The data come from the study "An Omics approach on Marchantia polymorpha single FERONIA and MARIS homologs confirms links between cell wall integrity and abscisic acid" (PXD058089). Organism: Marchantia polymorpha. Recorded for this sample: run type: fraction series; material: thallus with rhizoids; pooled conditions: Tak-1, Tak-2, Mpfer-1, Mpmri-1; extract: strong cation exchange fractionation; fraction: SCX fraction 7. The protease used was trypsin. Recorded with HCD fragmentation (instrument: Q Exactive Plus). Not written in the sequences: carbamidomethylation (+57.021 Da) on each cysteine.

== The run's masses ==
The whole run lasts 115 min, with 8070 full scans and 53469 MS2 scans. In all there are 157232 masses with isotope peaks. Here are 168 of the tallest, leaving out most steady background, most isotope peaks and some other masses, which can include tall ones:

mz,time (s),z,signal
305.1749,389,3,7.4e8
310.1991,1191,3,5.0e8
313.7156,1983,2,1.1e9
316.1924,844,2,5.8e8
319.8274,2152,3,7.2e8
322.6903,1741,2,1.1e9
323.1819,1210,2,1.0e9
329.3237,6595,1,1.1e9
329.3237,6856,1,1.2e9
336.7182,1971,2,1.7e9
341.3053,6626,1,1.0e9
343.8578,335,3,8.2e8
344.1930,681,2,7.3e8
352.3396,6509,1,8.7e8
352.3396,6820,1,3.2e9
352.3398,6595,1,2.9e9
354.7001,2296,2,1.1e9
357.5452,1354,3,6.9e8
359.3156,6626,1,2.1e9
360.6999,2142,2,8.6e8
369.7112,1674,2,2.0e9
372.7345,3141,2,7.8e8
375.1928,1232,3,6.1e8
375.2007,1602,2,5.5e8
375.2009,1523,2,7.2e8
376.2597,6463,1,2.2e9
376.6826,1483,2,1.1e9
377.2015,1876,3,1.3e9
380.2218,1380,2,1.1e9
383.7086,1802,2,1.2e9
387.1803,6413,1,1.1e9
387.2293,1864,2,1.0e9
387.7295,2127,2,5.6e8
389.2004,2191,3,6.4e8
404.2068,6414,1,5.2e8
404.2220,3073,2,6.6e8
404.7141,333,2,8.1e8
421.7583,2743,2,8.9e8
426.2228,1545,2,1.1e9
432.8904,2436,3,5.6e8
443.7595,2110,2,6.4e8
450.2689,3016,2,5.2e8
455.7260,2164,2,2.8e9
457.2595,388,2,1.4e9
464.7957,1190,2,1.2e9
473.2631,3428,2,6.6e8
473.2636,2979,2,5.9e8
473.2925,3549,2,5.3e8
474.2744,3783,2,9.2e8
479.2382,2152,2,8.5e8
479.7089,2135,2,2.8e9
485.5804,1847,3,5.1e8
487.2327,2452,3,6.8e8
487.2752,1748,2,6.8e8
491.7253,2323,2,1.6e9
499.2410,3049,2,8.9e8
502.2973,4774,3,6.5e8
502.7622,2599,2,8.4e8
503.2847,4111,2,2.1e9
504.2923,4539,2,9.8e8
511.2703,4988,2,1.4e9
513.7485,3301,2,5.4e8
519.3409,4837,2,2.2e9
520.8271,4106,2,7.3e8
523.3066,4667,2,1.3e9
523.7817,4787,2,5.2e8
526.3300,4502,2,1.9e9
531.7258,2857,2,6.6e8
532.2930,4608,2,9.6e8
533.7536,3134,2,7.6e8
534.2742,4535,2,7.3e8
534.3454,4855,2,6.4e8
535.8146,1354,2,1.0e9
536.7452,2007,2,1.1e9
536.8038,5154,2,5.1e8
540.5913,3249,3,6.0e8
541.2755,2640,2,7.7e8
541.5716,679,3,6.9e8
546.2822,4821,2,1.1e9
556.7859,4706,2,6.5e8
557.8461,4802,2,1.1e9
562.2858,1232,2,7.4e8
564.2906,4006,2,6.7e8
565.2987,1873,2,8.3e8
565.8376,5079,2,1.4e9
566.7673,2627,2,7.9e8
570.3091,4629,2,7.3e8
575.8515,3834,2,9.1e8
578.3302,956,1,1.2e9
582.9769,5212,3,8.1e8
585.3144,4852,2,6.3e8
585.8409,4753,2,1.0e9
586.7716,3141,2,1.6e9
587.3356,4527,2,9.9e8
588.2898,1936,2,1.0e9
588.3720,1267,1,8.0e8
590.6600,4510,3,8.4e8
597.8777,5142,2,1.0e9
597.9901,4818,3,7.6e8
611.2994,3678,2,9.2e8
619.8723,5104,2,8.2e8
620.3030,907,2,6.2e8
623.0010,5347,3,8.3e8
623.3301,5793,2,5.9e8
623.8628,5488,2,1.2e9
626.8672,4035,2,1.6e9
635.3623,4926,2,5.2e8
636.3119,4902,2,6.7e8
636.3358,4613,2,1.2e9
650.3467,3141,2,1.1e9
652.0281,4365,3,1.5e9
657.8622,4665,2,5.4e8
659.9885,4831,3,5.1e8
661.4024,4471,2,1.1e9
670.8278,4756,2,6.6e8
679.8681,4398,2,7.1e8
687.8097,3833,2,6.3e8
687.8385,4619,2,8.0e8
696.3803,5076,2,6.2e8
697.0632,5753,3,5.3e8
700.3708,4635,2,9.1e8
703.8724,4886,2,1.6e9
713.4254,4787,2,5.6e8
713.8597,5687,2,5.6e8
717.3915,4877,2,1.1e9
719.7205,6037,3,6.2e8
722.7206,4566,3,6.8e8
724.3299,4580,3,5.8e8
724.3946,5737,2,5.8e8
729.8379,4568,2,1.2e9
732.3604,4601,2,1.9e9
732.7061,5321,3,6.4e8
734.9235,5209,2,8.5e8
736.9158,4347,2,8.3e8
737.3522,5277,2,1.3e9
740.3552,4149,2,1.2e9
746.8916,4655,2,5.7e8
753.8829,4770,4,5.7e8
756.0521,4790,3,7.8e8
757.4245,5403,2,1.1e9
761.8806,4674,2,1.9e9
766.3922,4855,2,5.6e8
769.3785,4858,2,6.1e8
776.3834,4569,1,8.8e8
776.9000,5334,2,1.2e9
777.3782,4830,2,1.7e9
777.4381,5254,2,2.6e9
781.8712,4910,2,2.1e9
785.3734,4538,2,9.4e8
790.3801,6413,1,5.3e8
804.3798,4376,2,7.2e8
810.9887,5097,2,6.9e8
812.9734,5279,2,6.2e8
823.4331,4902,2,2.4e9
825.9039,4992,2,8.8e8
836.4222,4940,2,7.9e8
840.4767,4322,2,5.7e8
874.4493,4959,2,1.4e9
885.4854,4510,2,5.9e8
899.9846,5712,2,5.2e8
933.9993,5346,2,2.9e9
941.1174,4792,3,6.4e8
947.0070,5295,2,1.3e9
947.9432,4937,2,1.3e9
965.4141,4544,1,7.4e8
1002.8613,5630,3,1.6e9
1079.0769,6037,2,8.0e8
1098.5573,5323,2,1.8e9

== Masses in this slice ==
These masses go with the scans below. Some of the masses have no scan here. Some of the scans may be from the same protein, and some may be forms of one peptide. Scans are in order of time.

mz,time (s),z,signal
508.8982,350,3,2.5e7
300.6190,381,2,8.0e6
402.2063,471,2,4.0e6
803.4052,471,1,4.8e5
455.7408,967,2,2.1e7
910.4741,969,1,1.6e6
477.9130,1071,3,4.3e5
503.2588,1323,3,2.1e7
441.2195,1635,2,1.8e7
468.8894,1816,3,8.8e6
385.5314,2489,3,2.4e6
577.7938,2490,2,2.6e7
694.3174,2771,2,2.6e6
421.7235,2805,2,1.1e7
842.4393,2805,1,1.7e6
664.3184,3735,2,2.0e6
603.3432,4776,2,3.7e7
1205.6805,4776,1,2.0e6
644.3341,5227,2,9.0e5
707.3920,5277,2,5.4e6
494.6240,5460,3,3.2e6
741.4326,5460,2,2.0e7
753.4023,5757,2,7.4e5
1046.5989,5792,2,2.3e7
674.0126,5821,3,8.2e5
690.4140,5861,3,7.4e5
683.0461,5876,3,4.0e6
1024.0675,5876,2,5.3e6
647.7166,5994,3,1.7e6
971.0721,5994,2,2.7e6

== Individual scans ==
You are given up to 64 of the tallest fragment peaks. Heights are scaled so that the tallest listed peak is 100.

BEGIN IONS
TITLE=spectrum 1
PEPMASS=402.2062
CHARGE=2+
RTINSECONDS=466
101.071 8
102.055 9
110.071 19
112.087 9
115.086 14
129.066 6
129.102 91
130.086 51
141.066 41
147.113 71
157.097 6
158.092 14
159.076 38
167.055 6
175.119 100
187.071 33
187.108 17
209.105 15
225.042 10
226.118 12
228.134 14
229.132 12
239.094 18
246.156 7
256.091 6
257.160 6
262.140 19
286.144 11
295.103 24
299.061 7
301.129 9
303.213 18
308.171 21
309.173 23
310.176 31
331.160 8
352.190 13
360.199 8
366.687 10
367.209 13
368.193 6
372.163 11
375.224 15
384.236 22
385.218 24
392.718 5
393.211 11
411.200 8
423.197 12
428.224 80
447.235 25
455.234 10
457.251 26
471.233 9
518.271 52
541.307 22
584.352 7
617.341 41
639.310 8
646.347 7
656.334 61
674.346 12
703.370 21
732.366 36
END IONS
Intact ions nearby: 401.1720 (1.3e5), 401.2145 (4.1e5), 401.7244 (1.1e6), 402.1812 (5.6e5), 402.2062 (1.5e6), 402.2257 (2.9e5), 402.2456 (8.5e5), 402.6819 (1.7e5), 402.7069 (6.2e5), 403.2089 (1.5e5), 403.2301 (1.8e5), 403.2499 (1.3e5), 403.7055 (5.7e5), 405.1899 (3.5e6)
Top hit: ADVAHYK
Confidence: 0.99
From: GS catalytic domain-containing protein (Mp_5g24520, A0AAF6BLV0)
Marked peaks: 129.102 y1-H2O; 147.113 y1; 518.271 y4; 130.086 y1-NH3; 617.341 y5; 159.076 a2; 732.366 y6; 187.071 b2; 310.176 y2; 447.235 y3; 309.173 y5²⁺; 308.171 internal-VAH; 110.071 H immonium; 423.197 internal-DVAH; 372.163 internal-AHY; 366.687 y6²⁺; 471.233 internal-VAHY

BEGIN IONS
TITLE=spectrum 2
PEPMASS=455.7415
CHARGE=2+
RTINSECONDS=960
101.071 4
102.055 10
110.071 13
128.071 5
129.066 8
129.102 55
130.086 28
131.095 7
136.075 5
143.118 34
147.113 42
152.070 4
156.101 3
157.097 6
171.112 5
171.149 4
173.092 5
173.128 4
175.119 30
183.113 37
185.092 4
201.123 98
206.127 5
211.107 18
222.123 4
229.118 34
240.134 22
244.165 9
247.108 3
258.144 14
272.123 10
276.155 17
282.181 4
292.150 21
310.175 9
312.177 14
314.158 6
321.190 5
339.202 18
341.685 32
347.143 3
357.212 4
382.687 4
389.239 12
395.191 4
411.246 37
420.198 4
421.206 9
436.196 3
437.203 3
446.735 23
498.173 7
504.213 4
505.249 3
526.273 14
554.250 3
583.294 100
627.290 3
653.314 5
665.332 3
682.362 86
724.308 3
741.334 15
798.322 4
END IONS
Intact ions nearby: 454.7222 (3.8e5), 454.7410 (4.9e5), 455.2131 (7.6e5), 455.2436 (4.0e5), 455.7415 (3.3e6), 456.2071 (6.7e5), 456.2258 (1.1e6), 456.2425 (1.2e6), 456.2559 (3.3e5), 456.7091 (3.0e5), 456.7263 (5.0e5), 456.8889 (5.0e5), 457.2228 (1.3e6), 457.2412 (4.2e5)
Top hit: EVVGDVHR
Confidence: 0.99
From: GS catalytic domain-containing protein (Mp_5g24520, A0AAF6BLV0)
Marked peaks: 583.294 y5; 201.123 a2; 682.362 y6; 129.102 internal-VG-CO; 411.246 y3; 229.118 b2; 341.685 y6²⁺; 175.119 y1; 446.735 prec-H2O²⁺; 292.150 y5²⁺; 211.107 b2-H2O; 526.273 y4; 312.177 y2; 110.071 H immonium; 272.123 internal-VGD; 102.055 a1; 310.175 b3-H2O; 157.097 internal-VG; 665.332 y6-NH3

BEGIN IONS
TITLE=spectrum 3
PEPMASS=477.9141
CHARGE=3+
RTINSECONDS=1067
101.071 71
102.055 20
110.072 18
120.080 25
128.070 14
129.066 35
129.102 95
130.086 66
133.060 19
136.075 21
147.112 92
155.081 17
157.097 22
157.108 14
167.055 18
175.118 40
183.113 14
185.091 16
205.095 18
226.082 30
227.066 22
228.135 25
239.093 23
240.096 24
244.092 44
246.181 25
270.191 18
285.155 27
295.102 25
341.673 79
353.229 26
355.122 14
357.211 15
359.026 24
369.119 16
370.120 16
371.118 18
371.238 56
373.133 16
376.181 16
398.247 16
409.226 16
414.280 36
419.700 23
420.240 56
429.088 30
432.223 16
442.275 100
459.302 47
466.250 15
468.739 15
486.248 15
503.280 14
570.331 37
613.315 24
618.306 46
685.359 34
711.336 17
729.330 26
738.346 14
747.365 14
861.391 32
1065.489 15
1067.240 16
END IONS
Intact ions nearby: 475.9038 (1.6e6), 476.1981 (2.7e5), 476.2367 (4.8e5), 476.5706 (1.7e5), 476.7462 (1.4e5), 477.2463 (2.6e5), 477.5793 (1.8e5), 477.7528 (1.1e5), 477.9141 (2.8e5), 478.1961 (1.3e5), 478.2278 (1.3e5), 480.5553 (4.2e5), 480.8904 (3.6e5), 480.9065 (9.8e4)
Top hit: RLTAQDQDQEVK as its M+1 isotope
Confidence: 0.99
From: Cullin-associated NEDD8-dissociated protein 1 (Mp_1g02440, A0AAF6AKQ6)
Marked peaks: 442.275 b4; 129.102 y1-H2O; 147.112 y1; 101.071 Q immonium; 130.086 y1-NH3; 371.238 b3; 618.306 y5; 570.331 b5; 414.280 a4; 685.359 b6; 861.391 y7; 353.229 b3-H2O; 246.181 y2; 102.055 E immonium; 270.191 b2; 373.133 internal-DQE; 357.211 y3-H2O; 503.280 y4; 355.122 internal-DQE-H2O

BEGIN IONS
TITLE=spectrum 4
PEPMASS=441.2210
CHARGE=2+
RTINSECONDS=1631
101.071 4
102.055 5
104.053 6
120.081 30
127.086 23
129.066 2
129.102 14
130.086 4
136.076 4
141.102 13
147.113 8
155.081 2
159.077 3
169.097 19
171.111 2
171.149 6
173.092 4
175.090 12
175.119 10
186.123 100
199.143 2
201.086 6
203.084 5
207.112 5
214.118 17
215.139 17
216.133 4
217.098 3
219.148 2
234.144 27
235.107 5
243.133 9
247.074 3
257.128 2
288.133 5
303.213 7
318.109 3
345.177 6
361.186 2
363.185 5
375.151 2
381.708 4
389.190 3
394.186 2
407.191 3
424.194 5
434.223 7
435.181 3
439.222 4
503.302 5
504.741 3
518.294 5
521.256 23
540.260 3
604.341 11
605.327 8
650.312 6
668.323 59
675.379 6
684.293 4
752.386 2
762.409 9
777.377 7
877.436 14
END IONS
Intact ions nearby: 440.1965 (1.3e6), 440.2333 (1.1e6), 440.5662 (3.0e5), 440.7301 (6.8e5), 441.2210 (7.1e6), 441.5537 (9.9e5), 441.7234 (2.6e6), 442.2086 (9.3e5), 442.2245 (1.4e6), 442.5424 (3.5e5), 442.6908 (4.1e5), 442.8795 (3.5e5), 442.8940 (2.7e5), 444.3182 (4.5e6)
Top hit: NVFSAESK
Confidence: 0.99
From: GS catalytic domain-containing protein (Mp_5g24520, A0AAF6BLV0)
Marked peaks: 186.123 a2; 668.323 y6; 120.081 F immonium; 234.144 y2; 521.256 y5; 214.118 b2; 129.102 y1-H2O; 147.113 y1; 434.223 y4; 345.177 y3-H2O; 201.086 internal-AE; 650.312 y6-H2O; 207.112 internal-FS-CO; 235.107 internal-FS; 102.055 E immonium; 363.185 y3; 130.086 y1-NH3; 173.092 internal-AE-CO; 216.133 y2-H2O; 159.077 internal-SA; 217.098 internal-FS-H2O; 375.151 internal-SAES; 361.186 b3

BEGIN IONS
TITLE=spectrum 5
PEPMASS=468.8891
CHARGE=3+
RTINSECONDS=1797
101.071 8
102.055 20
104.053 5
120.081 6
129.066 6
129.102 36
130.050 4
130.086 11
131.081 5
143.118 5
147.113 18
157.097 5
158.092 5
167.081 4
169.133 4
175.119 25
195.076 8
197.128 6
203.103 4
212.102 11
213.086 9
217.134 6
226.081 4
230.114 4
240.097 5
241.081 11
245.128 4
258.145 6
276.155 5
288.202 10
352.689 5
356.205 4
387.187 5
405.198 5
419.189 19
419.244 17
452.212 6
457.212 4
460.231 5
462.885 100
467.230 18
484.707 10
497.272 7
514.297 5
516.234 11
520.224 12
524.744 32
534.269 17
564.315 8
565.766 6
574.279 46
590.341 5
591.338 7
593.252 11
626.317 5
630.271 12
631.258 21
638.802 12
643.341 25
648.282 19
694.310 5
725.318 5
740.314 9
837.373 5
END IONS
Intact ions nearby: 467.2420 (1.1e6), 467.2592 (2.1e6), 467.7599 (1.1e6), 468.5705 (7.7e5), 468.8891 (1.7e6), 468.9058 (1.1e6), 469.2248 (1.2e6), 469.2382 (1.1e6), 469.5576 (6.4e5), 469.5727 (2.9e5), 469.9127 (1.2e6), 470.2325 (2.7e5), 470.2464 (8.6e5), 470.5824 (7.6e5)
Top hit: QEVDRNEDMIR
Confidence: 0.99
From: Cullin-associated NEDD8-dissociated protein 1 (Mp_1g02440, A0AAF6AKQ6)
Marked peaks: 462.885 prec-H2O³⁺; 574.279 y9²⁺; 524.744 y8²⁺; 175.119 y1; 102.055 E immonium; 467.230 y7²⁺; 534.269 y4; 419.244 y3; 638.802 y10²⁺; 516.234 y8-NH3²⁺; 241.081 b2-NH3; 484.707 b8-H2O²⁺; 288.202 y2; 101.071 a1; 565.766 y9-NH3²⁺; 725.318 b6-NH3; 240.097 b2-H2O; 104.053 M immonium; 158.092 y1-NH3; 230.114 a2

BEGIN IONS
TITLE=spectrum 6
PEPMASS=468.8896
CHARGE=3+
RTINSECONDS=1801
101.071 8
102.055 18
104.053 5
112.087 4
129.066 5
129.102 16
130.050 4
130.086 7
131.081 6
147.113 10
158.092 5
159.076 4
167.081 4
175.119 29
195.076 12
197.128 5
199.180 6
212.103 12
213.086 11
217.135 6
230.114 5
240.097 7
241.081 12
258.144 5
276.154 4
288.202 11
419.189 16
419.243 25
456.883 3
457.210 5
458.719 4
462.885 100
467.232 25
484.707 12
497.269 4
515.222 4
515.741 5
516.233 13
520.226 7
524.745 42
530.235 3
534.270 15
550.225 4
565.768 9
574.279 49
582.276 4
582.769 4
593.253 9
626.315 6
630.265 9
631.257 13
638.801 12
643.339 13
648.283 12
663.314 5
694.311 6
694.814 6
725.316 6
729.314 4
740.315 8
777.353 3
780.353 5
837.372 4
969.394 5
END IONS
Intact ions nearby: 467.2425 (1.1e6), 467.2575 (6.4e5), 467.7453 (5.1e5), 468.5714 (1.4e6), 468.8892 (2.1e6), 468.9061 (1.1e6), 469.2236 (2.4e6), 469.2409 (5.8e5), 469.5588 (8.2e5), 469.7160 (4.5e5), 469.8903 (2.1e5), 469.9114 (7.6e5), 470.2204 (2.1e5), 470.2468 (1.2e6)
Same precursor as scan 5 and at about the same time. The peaks in common include scan 5's y1, y2, y3, y4, y7²⁺, y8²⁺, y9²⁺ and y10²⁺.
Top hit: QEVDRNEDMIR
Confidence: 0.99
From: Cullin-associated NEDD8-dissociated protein 1 (Mp_1g02440, A0AAF6AKQ6)
Marked peaks: 462.885 prec-H2O³⁺; 574.279 y9²⁺; 524.745 y8²⁺; 175.119 y1; 419.243 y3; 467.232 y7²⁺; 102.055 E immonium; 534.270 y4; 516.233 y8-NH3²⁺; 241.081 b2-NH3; 638.801 y10²⁺; 484.707 b8-H2O²⁺; 288.202 y2; 565.768 y9-NH3²⁺; 101.071 a1; 240.097 b2-H2O; 725.316 b6-NH3; 663.314 y5; 104.053 M immonium; 230.114 a2; 515.741 y8-H2O²⁺; 969.394 b8-NH3; 158.092 y1-NH3; 550.225 b9-H2O²⁺; 515.222 internal-DRNE; 458.719 y7-NH3²⁺; 112.087 R-NH3 immonium; 777.353 y6

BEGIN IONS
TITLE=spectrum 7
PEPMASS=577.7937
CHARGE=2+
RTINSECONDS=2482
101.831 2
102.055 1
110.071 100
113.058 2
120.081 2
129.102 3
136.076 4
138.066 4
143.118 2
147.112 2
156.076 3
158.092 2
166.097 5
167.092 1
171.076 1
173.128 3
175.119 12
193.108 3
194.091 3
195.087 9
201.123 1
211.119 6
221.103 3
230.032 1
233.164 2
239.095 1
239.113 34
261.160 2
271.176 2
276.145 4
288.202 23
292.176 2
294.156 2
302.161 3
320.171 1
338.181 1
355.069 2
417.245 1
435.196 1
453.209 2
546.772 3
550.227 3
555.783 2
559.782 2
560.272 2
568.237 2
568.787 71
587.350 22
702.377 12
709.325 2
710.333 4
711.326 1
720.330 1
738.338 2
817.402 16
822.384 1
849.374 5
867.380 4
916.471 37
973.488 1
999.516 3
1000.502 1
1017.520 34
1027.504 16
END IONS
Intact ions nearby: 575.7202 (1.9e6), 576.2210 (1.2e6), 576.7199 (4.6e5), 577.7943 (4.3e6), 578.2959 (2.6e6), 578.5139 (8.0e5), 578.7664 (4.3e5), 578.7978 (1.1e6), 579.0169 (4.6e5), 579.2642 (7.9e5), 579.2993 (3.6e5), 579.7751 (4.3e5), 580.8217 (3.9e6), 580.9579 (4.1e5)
Top hit: HTVDDGLELR
Confidence: 0.99
From: Cullin-associated NEDD8-dissociated protein 1 (Mp_1g02440, A0AAF6AKQ6)
Marked peaks: 110.071 H immonium; 568.787 prec-H2O²⁺; 916.471 y8; 1017.520 y9; 239.113 b2; 288.202 y2; 587.350 y5; 817.402 y7; 702.377 y6; 175.119 y1; 211.119 a2; 849.374 b8-H2O; 867.380 b8; 550.227 b5-H2O; 173.128 internal-TV-CO; 999.516 y9-H2O; 221.103 b2-H2O; 453.209 b4; 568.237 b5; 158.092 y1-NH3; 271.176 y2-NH3; 738.338 b7; 201.123 internal-TV; 320.171 b3-H2O; 417.245 y3; 435.196 b4-H2O; 1000.502 y9-NH3; 720.330 b7-H2O; 338.181 b3; 102.055 E immonium

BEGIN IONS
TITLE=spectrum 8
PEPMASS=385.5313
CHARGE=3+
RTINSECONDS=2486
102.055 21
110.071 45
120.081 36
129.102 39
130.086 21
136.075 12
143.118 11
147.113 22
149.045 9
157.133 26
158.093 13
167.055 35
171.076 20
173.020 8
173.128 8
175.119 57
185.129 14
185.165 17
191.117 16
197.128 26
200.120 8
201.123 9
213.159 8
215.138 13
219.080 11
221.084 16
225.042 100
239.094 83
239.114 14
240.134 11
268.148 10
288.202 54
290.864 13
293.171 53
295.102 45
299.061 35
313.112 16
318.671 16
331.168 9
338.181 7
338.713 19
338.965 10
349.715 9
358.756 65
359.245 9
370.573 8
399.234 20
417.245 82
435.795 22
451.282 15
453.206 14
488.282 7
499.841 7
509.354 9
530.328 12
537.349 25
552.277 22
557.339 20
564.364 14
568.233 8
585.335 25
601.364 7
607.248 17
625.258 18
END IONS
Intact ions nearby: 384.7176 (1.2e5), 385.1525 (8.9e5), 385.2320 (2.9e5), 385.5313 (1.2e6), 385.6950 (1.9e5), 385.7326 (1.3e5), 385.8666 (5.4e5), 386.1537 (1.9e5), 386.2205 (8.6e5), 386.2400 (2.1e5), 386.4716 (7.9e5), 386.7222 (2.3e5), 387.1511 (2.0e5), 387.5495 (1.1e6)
Same neutral mass as scan 7, at another charge and at about the same time. Recurring here: scan 7's b2, b3, b4, b5, y1, y2 and y3.
Top hit: HTVDDGLELR
Confidence: 0.99
From: Cullin-associated NEDD8-dissociated protein 1 (Mp_1g02440, A0AAF6AKQ6)
Marked peaks: 417.245 y3; 175.119 y1; 288.202 y2; 110.071 H immonium; 102.055 E immonium; 399.234 y3-H2O; 625.258 b6; 607.248 b6-H2O; 239.114 b2; 453.206 b4; 158.093 y1-NH3; 530.328 y4; 200.120 y3-H2O²⁺; 568.233 b5; 338.181 b3

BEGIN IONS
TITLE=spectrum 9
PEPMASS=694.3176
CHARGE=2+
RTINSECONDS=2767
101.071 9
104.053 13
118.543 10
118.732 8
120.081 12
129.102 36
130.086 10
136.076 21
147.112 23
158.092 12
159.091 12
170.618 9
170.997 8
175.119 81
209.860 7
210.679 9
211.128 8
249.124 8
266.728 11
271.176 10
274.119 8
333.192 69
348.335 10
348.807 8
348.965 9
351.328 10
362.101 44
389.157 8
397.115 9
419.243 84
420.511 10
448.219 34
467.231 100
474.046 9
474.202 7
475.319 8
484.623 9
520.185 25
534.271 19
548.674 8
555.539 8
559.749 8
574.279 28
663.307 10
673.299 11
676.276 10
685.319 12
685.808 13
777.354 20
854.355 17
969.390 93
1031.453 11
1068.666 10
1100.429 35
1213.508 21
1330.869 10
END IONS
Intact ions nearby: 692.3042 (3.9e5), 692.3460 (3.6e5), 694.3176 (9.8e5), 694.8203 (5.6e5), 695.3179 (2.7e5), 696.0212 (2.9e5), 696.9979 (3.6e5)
Relative to scan 5, this peptide measures about 17.02 Da lighter. Shared peaks include scan 5's y1, y3, y4, y7²⁺ and y9²⁺.
Top hit: (pyro)-QEVDRNEDMIR
Confidence: 0.99
From: Cullin-associated NEDD8-dissociated protein 1 (Mp_1g02440, A0AAF6AKQ6)
Marked peaks: 467.231 y7²⁺; 969.390 b8; 419.243 y3; 175.119 y1; 1100.429 b9; 574.279 y9²⁺; 1213.508 b10; 777.354 y6; 534.271 y4; 854.355 b7; 685.808 prec-NH3²⁺; 104.053 M immonium; 158.092 y1-NH3; 1031.453 y8-NH3; 271.176 y2-NH3; 663.307 y5; 101.071 Q immonium

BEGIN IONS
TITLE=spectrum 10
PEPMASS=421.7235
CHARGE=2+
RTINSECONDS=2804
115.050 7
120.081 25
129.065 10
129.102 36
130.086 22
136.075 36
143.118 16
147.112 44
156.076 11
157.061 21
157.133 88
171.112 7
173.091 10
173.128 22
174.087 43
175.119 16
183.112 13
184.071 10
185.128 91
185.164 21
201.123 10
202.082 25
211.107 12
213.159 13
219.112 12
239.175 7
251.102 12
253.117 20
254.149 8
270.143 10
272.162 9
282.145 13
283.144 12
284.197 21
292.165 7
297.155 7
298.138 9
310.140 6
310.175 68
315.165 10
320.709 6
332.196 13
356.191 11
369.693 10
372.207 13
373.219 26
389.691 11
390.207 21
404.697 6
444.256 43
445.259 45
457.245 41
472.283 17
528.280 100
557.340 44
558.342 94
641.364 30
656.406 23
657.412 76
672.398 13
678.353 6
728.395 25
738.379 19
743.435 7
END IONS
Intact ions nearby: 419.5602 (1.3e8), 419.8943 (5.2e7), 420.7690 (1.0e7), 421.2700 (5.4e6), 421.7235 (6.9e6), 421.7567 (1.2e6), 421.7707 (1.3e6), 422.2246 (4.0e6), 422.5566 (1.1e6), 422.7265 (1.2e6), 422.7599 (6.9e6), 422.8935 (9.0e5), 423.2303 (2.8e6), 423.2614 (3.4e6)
Top hit: NSLAFYK
Confidence: 0.99
From: GS catalytic domain-containing protein (Mp_5g24520, A0AAF6BLV0)
Marked peaks: 528.280 y4; 310.175 y2; 147.112 y1; 174.087 a2; 457.245 y3; 136.075 Y immonium; 129.102 y1-H2O; 641.364 y5; 202.082 b2; 728.395 y6; 120.081 F immonium; 130.086 y1-NH3; 332.196 internal-LAF; 356.191 y6-NH3²⁺; 184.071 b2-H2O; 315.165 b3; 298.138 b3-NH3; 297.155 b3-H2O; 292.165 y2-H2O
Probable second peptide in the scan: VATVSLPR [z=2] - 171.112 b2; 175.119 y1; 272.162 b3; 472.283 y4; 672.398 y6; 743.435 y7

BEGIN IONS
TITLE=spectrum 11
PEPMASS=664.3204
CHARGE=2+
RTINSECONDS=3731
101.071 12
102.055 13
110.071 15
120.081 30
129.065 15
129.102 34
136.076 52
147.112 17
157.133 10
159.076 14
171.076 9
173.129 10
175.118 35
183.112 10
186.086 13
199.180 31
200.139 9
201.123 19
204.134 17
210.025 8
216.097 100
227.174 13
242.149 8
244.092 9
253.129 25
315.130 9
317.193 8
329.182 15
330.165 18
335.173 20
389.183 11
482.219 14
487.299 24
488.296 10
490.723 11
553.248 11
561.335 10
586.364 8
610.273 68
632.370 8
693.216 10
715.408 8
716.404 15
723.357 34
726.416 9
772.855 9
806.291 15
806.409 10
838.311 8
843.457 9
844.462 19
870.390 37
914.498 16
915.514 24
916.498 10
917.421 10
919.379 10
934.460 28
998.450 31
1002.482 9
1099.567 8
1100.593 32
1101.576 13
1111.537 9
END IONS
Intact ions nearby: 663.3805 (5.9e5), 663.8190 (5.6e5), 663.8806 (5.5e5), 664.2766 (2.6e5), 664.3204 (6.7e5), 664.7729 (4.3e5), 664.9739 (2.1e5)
Top hit: TNIQM(ox)IGAFCR as its M+1 isotope
Confidence: 0.99
From: Cullin-associated NEDD8-dissociated protein 1 (Mp_1g02440, A0AAF6AKQ6)
Marked peaks: 216.097 b2; 610.273 y5; 870.390 y7; 175.118 y1; 723.357 y6; 998.450 y8; 120.081 F immonium; 329.182 b3; 482.219 y3; 101.071 Q immonium; 389.183 internal-IQM(ox); 553.248 y4; 1111.537 y9; 242.149 internal-IGA

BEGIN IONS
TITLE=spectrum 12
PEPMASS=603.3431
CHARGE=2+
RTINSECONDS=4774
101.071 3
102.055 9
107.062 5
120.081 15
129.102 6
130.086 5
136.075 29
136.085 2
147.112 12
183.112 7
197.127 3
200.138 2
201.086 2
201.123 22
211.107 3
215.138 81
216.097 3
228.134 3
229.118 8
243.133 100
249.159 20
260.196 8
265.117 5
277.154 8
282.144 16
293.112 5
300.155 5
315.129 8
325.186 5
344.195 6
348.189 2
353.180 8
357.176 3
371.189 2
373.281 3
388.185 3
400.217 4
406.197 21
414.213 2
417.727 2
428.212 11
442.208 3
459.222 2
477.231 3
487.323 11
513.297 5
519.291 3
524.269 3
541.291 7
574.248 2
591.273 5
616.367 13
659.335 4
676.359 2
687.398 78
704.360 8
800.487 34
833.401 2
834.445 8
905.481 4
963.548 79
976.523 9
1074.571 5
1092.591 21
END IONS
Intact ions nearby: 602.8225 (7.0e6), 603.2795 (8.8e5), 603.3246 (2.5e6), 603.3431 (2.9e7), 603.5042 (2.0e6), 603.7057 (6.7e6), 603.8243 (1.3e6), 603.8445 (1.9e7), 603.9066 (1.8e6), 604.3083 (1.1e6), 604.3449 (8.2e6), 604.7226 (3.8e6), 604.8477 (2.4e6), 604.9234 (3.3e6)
Top hit: IEYLAENILK
Confidence: 0.99
From: GS catalytic domain-containing protein (Mp_5g24520, A0AAF6BLV0)
Marked peaks: 243.133 b2; 215.138 a2; 963.548 y8; 687.398 y6; 800.487 y7; 136.075 Y immonium; 1092.591 y9; 406.197 b3; 249.159 internal-YL-CO; 616.367 y5; 147.112 y1; 487.323 y4; 428.212 internal-LAEN; 102.055 E immonium; 277.154 internal-YL; 260.196 y2; 315.129 internal-AEN; 129.102 y1-H2O; 130.086 y1-NH3; 1074.571 y9-H2O; 265.117 internal-EY-CO; 293.112 internal-EY; 373.281 y3; 477.231 internal-EYLA; 388.185 b3-H2O; 357.176 internal-ENI; 228.134 internal-NI; 201.086 internal-AE; 200.138 internal-NI-CO; 833.401 b7; 348.189 internal-YLA
Probable second peptide in the scan: EVAAFPASWVK [z=2] - 229.118 b2; 300.155 b3; 371.189 b4; 519.291 y4; 834.445 y7; 905.481 y8; 976.523 y9

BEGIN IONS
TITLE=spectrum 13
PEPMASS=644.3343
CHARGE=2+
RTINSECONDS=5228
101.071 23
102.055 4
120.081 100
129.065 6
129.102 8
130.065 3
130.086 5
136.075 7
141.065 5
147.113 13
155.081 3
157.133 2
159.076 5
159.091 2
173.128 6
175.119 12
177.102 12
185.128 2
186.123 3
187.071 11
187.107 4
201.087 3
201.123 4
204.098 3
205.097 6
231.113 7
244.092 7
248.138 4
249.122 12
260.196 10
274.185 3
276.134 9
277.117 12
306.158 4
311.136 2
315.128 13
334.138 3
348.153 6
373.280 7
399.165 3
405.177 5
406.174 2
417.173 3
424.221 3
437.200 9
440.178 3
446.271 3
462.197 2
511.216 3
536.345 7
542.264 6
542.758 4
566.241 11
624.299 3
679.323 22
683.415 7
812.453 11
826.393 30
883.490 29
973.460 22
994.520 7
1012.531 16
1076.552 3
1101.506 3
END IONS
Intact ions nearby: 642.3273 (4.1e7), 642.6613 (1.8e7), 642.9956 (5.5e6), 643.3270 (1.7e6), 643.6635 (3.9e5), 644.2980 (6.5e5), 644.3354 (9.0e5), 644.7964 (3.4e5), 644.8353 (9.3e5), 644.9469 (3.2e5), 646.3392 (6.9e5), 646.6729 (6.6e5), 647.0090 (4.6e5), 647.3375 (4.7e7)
Top hit: AGFEAEFYLLK
Confidence: 0.99
From: GS catalytic domain-containing protein (Mp_5g24520, A0AAF6BLV0)
Marked peaks: 120.081 F immonium; 883.490 y7; 101.071 a2; 1012.531 y8; 147.113 y1; 277.117 internal-FE; 177.102 internal-GF-CO; 249.122 internal-FE-CO; 812.453 y6; 260.196 y2; 276.134 b3; 129.102 y1-H2O; 136.075 Y immonium; 683.415 y5; 373.280 y3; 536.345 y4; 994.520 y8-H2O; 129.065 b2; 205.097 internal-GF; 348.153 internal-FEA; 405.177 b4; 130.086 y1-NH3; 102.055 E immonium; 248.138 a3; 440.178 internal-EFY; 334.138 internal-GFE; 201.087 internal-EA; 511.216 internal-AEFY; 424.221 internal-FYL; 311.136 internal-FY

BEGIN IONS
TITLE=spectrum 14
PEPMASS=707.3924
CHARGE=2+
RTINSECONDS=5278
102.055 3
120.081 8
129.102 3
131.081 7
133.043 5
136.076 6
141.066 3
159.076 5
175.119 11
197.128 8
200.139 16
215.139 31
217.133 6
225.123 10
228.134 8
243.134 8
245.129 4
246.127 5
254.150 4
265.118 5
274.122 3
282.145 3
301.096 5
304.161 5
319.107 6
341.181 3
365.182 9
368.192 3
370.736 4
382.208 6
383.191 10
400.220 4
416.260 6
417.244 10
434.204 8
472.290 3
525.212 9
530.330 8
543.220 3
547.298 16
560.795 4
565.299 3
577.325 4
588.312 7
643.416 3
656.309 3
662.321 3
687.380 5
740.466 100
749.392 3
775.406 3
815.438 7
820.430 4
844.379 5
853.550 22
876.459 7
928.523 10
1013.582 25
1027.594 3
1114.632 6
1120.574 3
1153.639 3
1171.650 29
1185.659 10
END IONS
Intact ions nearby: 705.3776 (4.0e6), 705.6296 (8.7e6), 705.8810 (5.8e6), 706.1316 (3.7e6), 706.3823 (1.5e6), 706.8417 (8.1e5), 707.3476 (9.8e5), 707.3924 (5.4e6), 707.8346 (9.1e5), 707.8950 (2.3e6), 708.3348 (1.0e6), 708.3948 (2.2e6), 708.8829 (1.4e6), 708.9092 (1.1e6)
Top hit: ELGTCLPLLLER
Confidence: 0.99
From: Cullin-associated NEDD8-dissociated protein 1 (Mp_1g02440, A0AAF6AKQ6)
Marked peaks: 740.466 y6; 215.139 a2; 1171.650 y10; 1013.582 y8; 853.550 y7; 175.119 y1; 417.244 y3; 225.123 b2-H2O; 383.191 b4-H2O; 243.134 b2; 530.330 y4; 131.081 internal-GT-CO; 319.107 internal-GTC; 1114.632 y9; 246.127 internal-CL-CO; 304.161 y2; 301.096 internal-GTC-H2O; 159.076 internal-GT; 133.043 C(cam) immonium; 400.220 y3-NH3; 577.325 y10-H2O²⁺; 370.736 y6²⁺; 141.066 internal-GT-H2O; 543.220 b5-H2O; 274.122 internal-CL; 643.416 y5; 1153.639 y10-H2O; 656.309 b6-H2O; 102.055 a1; 282.145 b3-H2O
Probable second peptide in the scan: EYPFTLDPFQR [z=2] - 547.298 y4; 662.321 y5; 775.406 y6; 876.459 y7; 1120.574 y9

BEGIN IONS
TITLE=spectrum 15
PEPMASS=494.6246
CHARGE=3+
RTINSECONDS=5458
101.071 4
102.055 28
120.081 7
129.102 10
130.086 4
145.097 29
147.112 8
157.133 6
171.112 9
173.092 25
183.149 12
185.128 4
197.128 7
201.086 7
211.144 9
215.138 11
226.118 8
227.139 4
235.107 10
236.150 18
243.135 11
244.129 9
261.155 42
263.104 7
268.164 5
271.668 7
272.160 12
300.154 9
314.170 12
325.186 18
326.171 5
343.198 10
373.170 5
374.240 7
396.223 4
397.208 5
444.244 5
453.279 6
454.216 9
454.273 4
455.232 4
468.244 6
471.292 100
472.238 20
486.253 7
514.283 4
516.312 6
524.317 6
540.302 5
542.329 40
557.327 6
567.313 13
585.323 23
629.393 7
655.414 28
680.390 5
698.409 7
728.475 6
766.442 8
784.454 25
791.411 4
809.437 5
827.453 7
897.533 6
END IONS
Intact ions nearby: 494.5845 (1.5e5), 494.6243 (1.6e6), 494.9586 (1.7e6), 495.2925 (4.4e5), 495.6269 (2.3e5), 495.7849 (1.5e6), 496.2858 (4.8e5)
Top hit: TAVAELLELAPINK
Confidence: 0.99
From: GS catalytic domain-containing protein (Mp_5g24520, A0AAF6BLV0)
Marked peaks: 471.292 y4; 261.155 y2; 542.329 y5; 145.097 a2; 655.414 y6; 102.055 E immonium; 173.092 b2; 784.454 y7; 585.323 b6; 472.238 b5; 325.186 b4-H2O; 236.150 y4²⁺; 567.313 b6-H2O; 183.149 internal-PI-CO; 272.160 b3; 314.170 internal-AEL; 243.135 internal-EL; 215.138 internal-EL-CO; 343.198 b4; 129.102 y1-H2O; 171.112 internal-AV; 300.154 internal-VAE; 244.129 y2-NH3; 211.144 internal-PI; 766.442 y7-H2O; 147.112 y1; 201.086 internal-AE; 698.409 b7; 827.453 b8; 374.240 y3; 271.668 y5²⁺; 557.327 a6; 897.533 y8; 157.133 internal-LA-CO; 453.279 y4-H2O; 680.390 b7-H2O; 444.244 a5; 809.437 b8-H2O; 185.128 internal-LA; 396.223 internal-APIN; 130.086 y1-NH3

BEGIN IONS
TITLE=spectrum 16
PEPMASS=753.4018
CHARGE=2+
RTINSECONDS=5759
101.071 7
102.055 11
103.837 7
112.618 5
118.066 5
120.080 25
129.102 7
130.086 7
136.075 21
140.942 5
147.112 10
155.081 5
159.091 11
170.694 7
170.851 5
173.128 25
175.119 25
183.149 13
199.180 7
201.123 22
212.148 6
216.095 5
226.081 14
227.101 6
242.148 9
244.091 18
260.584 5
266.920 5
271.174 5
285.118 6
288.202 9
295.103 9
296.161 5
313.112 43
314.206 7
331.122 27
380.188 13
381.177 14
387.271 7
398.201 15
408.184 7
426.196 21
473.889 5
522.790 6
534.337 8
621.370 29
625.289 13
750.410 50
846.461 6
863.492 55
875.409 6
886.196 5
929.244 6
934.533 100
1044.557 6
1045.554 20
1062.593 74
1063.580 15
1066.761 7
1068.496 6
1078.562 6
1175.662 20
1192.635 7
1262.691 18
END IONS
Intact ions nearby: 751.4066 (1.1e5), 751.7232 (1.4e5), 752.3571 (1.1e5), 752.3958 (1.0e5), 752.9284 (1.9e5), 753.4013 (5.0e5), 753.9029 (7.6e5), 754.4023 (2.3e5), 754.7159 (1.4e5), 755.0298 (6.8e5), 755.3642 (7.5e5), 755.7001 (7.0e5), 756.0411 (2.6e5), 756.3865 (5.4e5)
Top hit: ENSLQALESFVLR
Confidence: 0.99
From: Cullin-associated NEDD8-dissociated protein 1 (Mp_1g02440, A0AAF6AKQ6)
Marked peaks: 934.533 y8; 1062.593 y9; 863.492 y7; 750.410 y6; 313.112 b3-H2O; 621.370 y5; 331.122 b3; 120.080 F immonium; 173.128 internal-SL-CO; 175.119 y1; 201.123 internal-SL; 426.196 b4-H2O; 1175.662 y10; 1045.554 y9-NH3; 1262.691 y11; 244.091 b2; 226.081 b2-H2O; 625.289 b6-H2O; 102.055 a1; 288.202 y2; 242.148 internal-LQ; 534.337 y4; 387.271 y3; 101.071 Q immonium; 522.790 y9-H2O²⁺; 846.461 y7-NH3; 271.174 y2-NH3; 216.095 a2

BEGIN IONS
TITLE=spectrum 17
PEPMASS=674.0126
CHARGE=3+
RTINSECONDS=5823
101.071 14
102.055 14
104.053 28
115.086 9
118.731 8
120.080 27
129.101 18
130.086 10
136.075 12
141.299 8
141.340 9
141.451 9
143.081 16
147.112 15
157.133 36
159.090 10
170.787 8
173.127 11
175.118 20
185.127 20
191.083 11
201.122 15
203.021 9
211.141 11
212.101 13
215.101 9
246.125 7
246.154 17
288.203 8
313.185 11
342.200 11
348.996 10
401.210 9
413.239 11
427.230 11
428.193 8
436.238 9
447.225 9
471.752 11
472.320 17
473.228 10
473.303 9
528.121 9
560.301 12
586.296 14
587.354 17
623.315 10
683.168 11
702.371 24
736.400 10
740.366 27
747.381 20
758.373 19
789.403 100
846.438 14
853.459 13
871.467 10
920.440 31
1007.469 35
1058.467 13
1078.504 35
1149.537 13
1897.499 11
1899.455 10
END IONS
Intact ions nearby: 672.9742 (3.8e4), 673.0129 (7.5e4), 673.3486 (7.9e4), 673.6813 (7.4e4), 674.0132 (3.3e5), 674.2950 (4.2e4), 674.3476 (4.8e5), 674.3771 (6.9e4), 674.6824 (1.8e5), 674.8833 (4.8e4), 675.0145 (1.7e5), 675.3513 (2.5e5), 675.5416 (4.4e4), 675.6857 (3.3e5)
Top hit: AIQCLATLAASMSDDLLAR
Confidence: 0.99
From: Cullin-associated NEDD8-dissociated protein 1 (Mp_1g02440, A0AAF6AKQ6)
Marked peaks: 789.403 y7; 157.133 a2; 1078.504 y10; 1007.469 y9; 920.440 y8; 104.053 M immonium; 740.366 b7-H2O; 702.371 y6; 175.118 y1; 185.127 b2; 758.373 b7; 246.154 y2; 587.354 y5; 472.320 y4; 143.081 internal-AA; 586.296 b5; 101.071 Q immonium; 853.459 b8-H2O; 1149.537 y11; 313.185 b3; 342.200 internal-DLL; 623.315 y12-NH3²⁺; 871.467 b8; 115.086 internal-AA-CO

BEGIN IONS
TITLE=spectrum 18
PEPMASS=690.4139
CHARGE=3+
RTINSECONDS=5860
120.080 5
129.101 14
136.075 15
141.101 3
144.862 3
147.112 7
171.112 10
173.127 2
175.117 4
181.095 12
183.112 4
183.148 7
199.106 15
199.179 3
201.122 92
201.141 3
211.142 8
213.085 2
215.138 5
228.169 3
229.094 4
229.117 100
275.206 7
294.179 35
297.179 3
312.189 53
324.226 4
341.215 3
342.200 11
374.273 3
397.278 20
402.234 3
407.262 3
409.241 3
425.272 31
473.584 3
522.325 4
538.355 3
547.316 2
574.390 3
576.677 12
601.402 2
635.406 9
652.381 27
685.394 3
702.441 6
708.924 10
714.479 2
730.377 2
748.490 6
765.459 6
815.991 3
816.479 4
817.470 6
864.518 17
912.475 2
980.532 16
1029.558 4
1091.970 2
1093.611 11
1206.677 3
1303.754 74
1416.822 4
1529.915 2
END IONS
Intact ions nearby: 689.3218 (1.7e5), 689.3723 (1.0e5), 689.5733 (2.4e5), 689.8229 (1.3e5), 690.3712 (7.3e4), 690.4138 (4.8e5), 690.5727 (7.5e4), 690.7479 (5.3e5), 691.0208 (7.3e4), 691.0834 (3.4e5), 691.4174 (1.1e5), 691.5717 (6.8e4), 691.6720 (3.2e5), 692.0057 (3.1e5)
Top hit: DLLPTLLPLLYDQTVVKK
Confidence: 0.99
From: Cullin-associated NEDD8-dissociated protein 1 (Mp_1g02440, A0AAF6AKQ6)
Marked peaks: 229.117 b2; 201.122 a2; 1303.754 y11; 312.189 internal-LPT; 294.179 internal-LPT-H2O; 425.272 internal-LLPT; 652.381 y11²⁺; 864.518 y15²⁺; 980.532 y8; 136.075 Y immonium; 199.106 internal-PT; 129.101 y1-H2O; 181.095 internal-PT-H2O; 576.677 y15³⁺; 342.200 b3; 1093.611 y9; 708.924 y12²⁺; 171.112 internal-PT-CO; 635.406 internal-PTLLPL; 211.142 internal-LP; 147.112 y1; 183.148 internal-LP-CO; 275.206 y2; 702.441 y6; 817.470 y7; 765.459 y13²⁺; 215.138 internal-TL; 324.226 internal-LLP; 1416.822 y12; 522.325 internal-PTLLP; 409.241 y7²⁺; 815.991 y14²⁺; 228.169 internal-VK; 374.273 y3; 574.390 y5; 1529.915 y13; 547.316 y9²⁺; 730.377 internal-PLLYDQ

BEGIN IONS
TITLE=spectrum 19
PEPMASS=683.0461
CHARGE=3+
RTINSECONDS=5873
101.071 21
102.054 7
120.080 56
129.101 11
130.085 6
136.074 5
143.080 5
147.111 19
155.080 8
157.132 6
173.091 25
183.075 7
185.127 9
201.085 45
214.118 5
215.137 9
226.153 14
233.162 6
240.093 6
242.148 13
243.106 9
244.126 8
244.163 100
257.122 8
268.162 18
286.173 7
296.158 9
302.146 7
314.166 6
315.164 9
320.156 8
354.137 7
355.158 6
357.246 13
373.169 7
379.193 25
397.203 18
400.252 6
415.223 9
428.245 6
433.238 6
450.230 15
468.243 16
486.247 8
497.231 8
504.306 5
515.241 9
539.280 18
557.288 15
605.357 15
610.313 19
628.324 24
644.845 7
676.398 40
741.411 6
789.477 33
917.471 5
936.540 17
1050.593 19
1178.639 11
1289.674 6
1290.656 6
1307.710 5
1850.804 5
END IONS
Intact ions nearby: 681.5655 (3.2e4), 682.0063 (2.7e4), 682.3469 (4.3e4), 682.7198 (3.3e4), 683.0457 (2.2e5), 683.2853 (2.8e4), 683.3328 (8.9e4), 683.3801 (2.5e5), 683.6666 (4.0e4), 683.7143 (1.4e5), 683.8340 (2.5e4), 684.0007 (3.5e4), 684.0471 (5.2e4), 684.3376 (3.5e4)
Top hit: EAITAAALQQNFLATFIPK
Confidence: 0.99
From: GS catalytic domain-containing protein (Mp_5g24520, A0AAF6BLV0)
Marked peaks: 244.163 y2; 120.080 F immonium; 201.085 b2; 676.398 y6; 789.477 y7; 173.091 a2; 628.324 b7; 101.071 Q immonium; 610.313 b7-H2O; 147.111 y1; 1050.593 y9; 397.203 b4-H2O; 539.280 b6-H2O; 936.540 y8; 468.243 b5-H2O; 557.288 b6; 605.357 y5; 226.153 y2-H2O; 242.148 internal-LQ; 357.246 y3; 129.101 y1-H2O; 1178.639 y10; 415.223 b4; 243.106 internal-QN; 315.164 internal-TAAA; 296.158 b3-H2O; 215.137 internal-IT; 185.127 internal-AI; 244.126 internal-TAA; 257.122 internal-QQ; 320.156 internal-ATF; 486.247 b5; 644.845 y11-H2O²⁺; 183.075 b2-H2O; 102.054 a1; 302.146 internal-ATF-H2O; 286.173 a3; 157.132 internal-AI-CO; 1289.674 y11-NH3; 433.238 internal-FLAT; 130.085 y1-NH3; 741.411 b8; 314.166 b3; 504.306 y4; 143.080 internal-AA; 214.118 internal-AAA

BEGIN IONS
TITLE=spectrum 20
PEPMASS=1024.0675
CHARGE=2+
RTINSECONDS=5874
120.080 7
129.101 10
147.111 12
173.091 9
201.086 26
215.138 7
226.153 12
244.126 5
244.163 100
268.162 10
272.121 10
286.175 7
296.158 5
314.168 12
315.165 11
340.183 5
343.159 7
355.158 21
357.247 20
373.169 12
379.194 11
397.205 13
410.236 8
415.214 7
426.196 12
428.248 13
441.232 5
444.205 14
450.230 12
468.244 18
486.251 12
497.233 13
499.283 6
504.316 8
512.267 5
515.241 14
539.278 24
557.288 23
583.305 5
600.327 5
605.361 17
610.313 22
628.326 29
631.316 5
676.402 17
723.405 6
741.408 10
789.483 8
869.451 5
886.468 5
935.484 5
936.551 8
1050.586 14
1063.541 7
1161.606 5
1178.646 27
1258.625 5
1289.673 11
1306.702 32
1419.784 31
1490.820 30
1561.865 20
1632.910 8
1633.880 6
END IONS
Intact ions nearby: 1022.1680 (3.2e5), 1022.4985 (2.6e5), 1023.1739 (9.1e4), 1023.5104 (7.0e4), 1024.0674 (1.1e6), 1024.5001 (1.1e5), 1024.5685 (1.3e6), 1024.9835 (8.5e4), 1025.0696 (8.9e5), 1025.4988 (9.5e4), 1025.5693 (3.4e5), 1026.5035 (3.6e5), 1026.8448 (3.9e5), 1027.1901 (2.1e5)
The same neutral mass as scan 19, at another charge and at about the same time. The peaks in common include scan 19's y3, y4, y5, y6, y7, y8, y9 and y10.
Top hit: EAITAAALQQNFLATFIPK
Confidence: 0.99
From: GS catalytic domain-containing protein (Mp_5g24520, A0AAF6BLV0)
Marked peaks: 244.163 y2; 1306.702 y11; 1419.784 y12; 1490.820 y13; 628.326 b7; 1178.646 y10; 201.086 b2; 539.278 b6-H2O; 557.288 b6; 610.313 b7-H2O; 357.247 y3; 1561.865 y14; 468.244 b5-H2O; 676.402 y6; 605.361 y5; 1050.586 y9; 397.205 b4-H2O; 226.153 y2-H2O; 486.251 b5; 147.111 y1; 314.168 b3; 315.165 internal-TAAA; 1289.673 y11-NH3; 741.408 b8; 129.101 y1-H2O; 173.091 a2; 936.551 y8; 504.316 y4; 789.483 y7; 1632.910 y15; 286.175 a3; 120.080 F immonium; 415.214 b4; 215.138 internal-IT; 723.405 b8-H2O; 244.126 internal-TAA; 296.158 b3-H2O; 600.327 a7; 1258.625 b12

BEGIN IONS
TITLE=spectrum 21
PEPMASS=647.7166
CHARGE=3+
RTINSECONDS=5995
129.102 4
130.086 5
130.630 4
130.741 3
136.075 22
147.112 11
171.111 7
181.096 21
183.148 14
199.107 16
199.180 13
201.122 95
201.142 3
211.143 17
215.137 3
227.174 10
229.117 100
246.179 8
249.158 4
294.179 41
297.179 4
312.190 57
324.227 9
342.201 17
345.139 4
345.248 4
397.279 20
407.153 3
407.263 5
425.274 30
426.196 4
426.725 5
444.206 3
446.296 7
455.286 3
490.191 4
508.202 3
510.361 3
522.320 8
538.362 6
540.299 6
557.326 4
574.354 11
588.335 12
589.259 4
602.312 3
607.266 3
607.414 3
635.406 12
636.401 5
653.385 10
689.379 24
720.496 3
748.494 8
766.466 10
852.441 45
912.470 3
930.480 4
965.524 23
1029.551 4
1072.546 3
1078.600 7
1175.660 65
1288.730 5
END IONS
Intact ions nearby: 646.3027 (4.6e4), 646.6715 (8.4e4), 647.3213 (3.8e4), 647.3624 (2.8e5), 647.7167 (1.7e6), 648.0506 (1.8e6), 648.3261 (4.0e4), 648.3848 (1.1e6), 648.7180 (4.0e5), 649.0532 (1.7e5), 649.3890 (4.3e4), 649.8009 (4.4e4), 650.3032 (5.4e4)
Against scan 18, this peptide measures about 128.09 Da lighter. Shared peaks include that scan's b2, b3 and y1. Moved by the same mass: that scan's y3 to 246.179 (y2 here), y5 to 446.296 (y4 here), y6 to 574.354 (y5 here), y7 to 689.379 (y6 here), y8 to 852.441 (y7 here).
Top hit: DLLPTLLPLLYDQTVVK
Confidence: 0.99
From: Cullin-associated NEDD8-dissociated protein 1 (Mp_1g02440, A0AAF6AKQ6)
Marked peaks: 229.117 b2; 201.122 a2; 1175.660 y10; 312.190 internal-LPT; 852.441 y7; 294.179 internal-LPT-H2O; 425.274 internal-LLPT; 689.379 y6; 965.524 y8; 136.075 Y immonium; 181.096 internal-PT-H2O; 211.143 internal-LP; 342.201 b3; 199.107 internal-PT; 183.148 internal-LP-CO; 199.180 internal-LL-CO; 635.406 internal-PTLLPL; 588.335 y10²⁺; 574.354 y5; 147.112 y1; 227.174 internal-LL; 653.385 b6; 766.466 b7; 324.227 internal-LLP; 246.179 y2; 171.111 internal-PT-CO; 1078.600 y9; 446.296 y4; 540.299 b5; 130.086 y1-NH3; 426.725 y7²⁺; 129.102 y1-H2O; 557.326 y5-NH3; 345.139 internal-DQT; 345.248 y3; 602.312 internal-PLLYD; 444.206 internal-DQTV; 215.137 y4-NH3²⁺; 407.153 internal-YDQ; 508.202 internal-YDQT

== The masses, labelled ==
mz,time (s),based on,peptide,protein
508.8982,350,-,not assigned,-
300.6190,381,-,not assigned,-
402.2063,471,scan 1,ADVAHYK,GS catalytic domain-containing protein (A0AAF6BLV0)
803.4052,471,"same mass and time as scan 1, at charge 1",ADVAHYK,GS catalytic domain-containing protein (A0AAF6BLV0)
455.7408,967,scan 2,EVVGDVHR,GS catalytic domain-containing protein (A0AAF6BLV0)
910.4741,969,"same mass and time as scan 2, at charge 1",EVVGDVHR,GS catalytic domain-containing protein (A0AAF6BLV0)
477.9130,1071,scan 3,RLTAQDQDQEVK as its M+1 isotope,Cullin-associated NEDD8-dissociated protein 1 (A0AAF6AKQ6)
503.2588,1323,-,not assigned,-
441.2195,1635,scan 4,NVFSAESK,GS catalytic domain-containing protein (A0AAF6BLV0)
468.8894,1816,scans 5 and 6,QEVDRNEDMIR,Cullin-associated NEDD8-dissociated protein 1 (A0AAF6AKQ6)
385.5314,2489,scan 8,HTVDDGLELR,Cullin-associated NEDD8-dissociated protein 1 (A0AAF6AKQ6)
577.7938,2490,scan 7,HTVDDGLELR,Cullin-associated NEDD8-dissociated protein 1 (A0AAF6AKQ6)
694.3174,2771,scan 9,(pyro)-QEVDRNEDMIR,Cullin-associated NEDD8-dissociated protein 1 (A0AAF6AKQ6)
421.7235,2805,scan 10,NSLAFYK,GS catalytic domain-containing protein (A0AAF6BLV0)
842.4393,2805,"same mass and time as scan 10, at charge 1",NSLAFYK,GS catalytic domain-containing protein (A0AAF6BLV0)
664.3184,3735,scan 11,TNIQM(ox)IGAFCR as its M+1 isotope,Cullin-associated NEDD8-dissociated protein 1 (A0AAF6AKQ6)
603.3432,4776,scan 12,IEYLAENILK,GS catalytic domain-containing protein (A0AAF6BLV0)
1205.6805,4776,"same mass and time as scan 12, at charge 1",IEYLAENILK,GS catalytic domain-containing protein (A0AAF6BLV0)
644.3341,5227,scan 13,AGFEAEFYLLK,GS catalytic domain-containing protein (A0AAF6BLV0)
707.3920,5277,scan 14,ELGTCLPLLLER,Cullin-associated NEDD8-dissociated protein 1 (A0AAF6AKQ6)
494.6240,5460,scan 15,TAVAELLELAPINK,GS catalytic domain-containing protein (A0AAF6BLV0)
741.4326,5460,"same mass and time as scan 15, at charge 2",TAVAELLELAPINK,GS catalytic domain-containing protein (A0AAF6BLV0)
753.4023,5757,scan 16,ENSLQALESFVLR,Cullin-associated NEDD8-dissociated protein 1 (A0AAF6AKQ6)
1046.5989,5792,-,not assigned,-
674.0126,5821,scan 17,AIQCLATLAASMSDDLLAR,Cullin-associated NEDD8-dissociated protein 1 (A0AAF6AKQ6)
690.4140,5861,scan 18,DLLPTLLPLLYDQTVVKK,Cullin-associated NEDD8-dissociated protein 1 (A0AAF6AKQ6)
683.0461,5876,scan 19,EAITAAALQQNFLATFIPK,GS catalytic domain-containing protein (A0AAF6BLV0)
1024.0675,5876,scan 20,EAITAAALQQNFLATFIPK,GS catalytic domain-containing protein (A0AAF6BLV0)
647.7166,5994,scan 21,DLLPTLLPLLYDQTVVK,Cullin-associated NEDD8-dissociated protein 1 (A0AAF6AKQ6)
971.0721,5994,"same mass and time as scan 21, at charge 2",DLLPTLLPLLYDQTVVK,Cullin-associated NEDD8-dissociated protein 1 (A0AAF6AKQ6)

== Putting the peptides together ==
- Scans 1, 2, 4, 10, 12, 13, 15, 19 and 20: 8 peptides of GS catalytic domain-containing protein (Mp_5g24520, A0AAF6BLV0). These scans cover residues 130-137, 141-150, 320-333, 387-393, 549-559, 635-653, 677-684 and 846-852 of its 863 residues.
- Scans 3, 5, 6, 7, 8, 9, 11, 14, 16, 17, 18 and 21: 9 peptides of Cullin-associated NEDD8-dissociated protein 1 (Mp_1g02440, A0AAF6AKQ6). These scans cover residues 190-208, 229-239, 272-284, 570-581, 602-613, 1048-1065, 1078-1087 and 1170-1180 of its 1238 residues.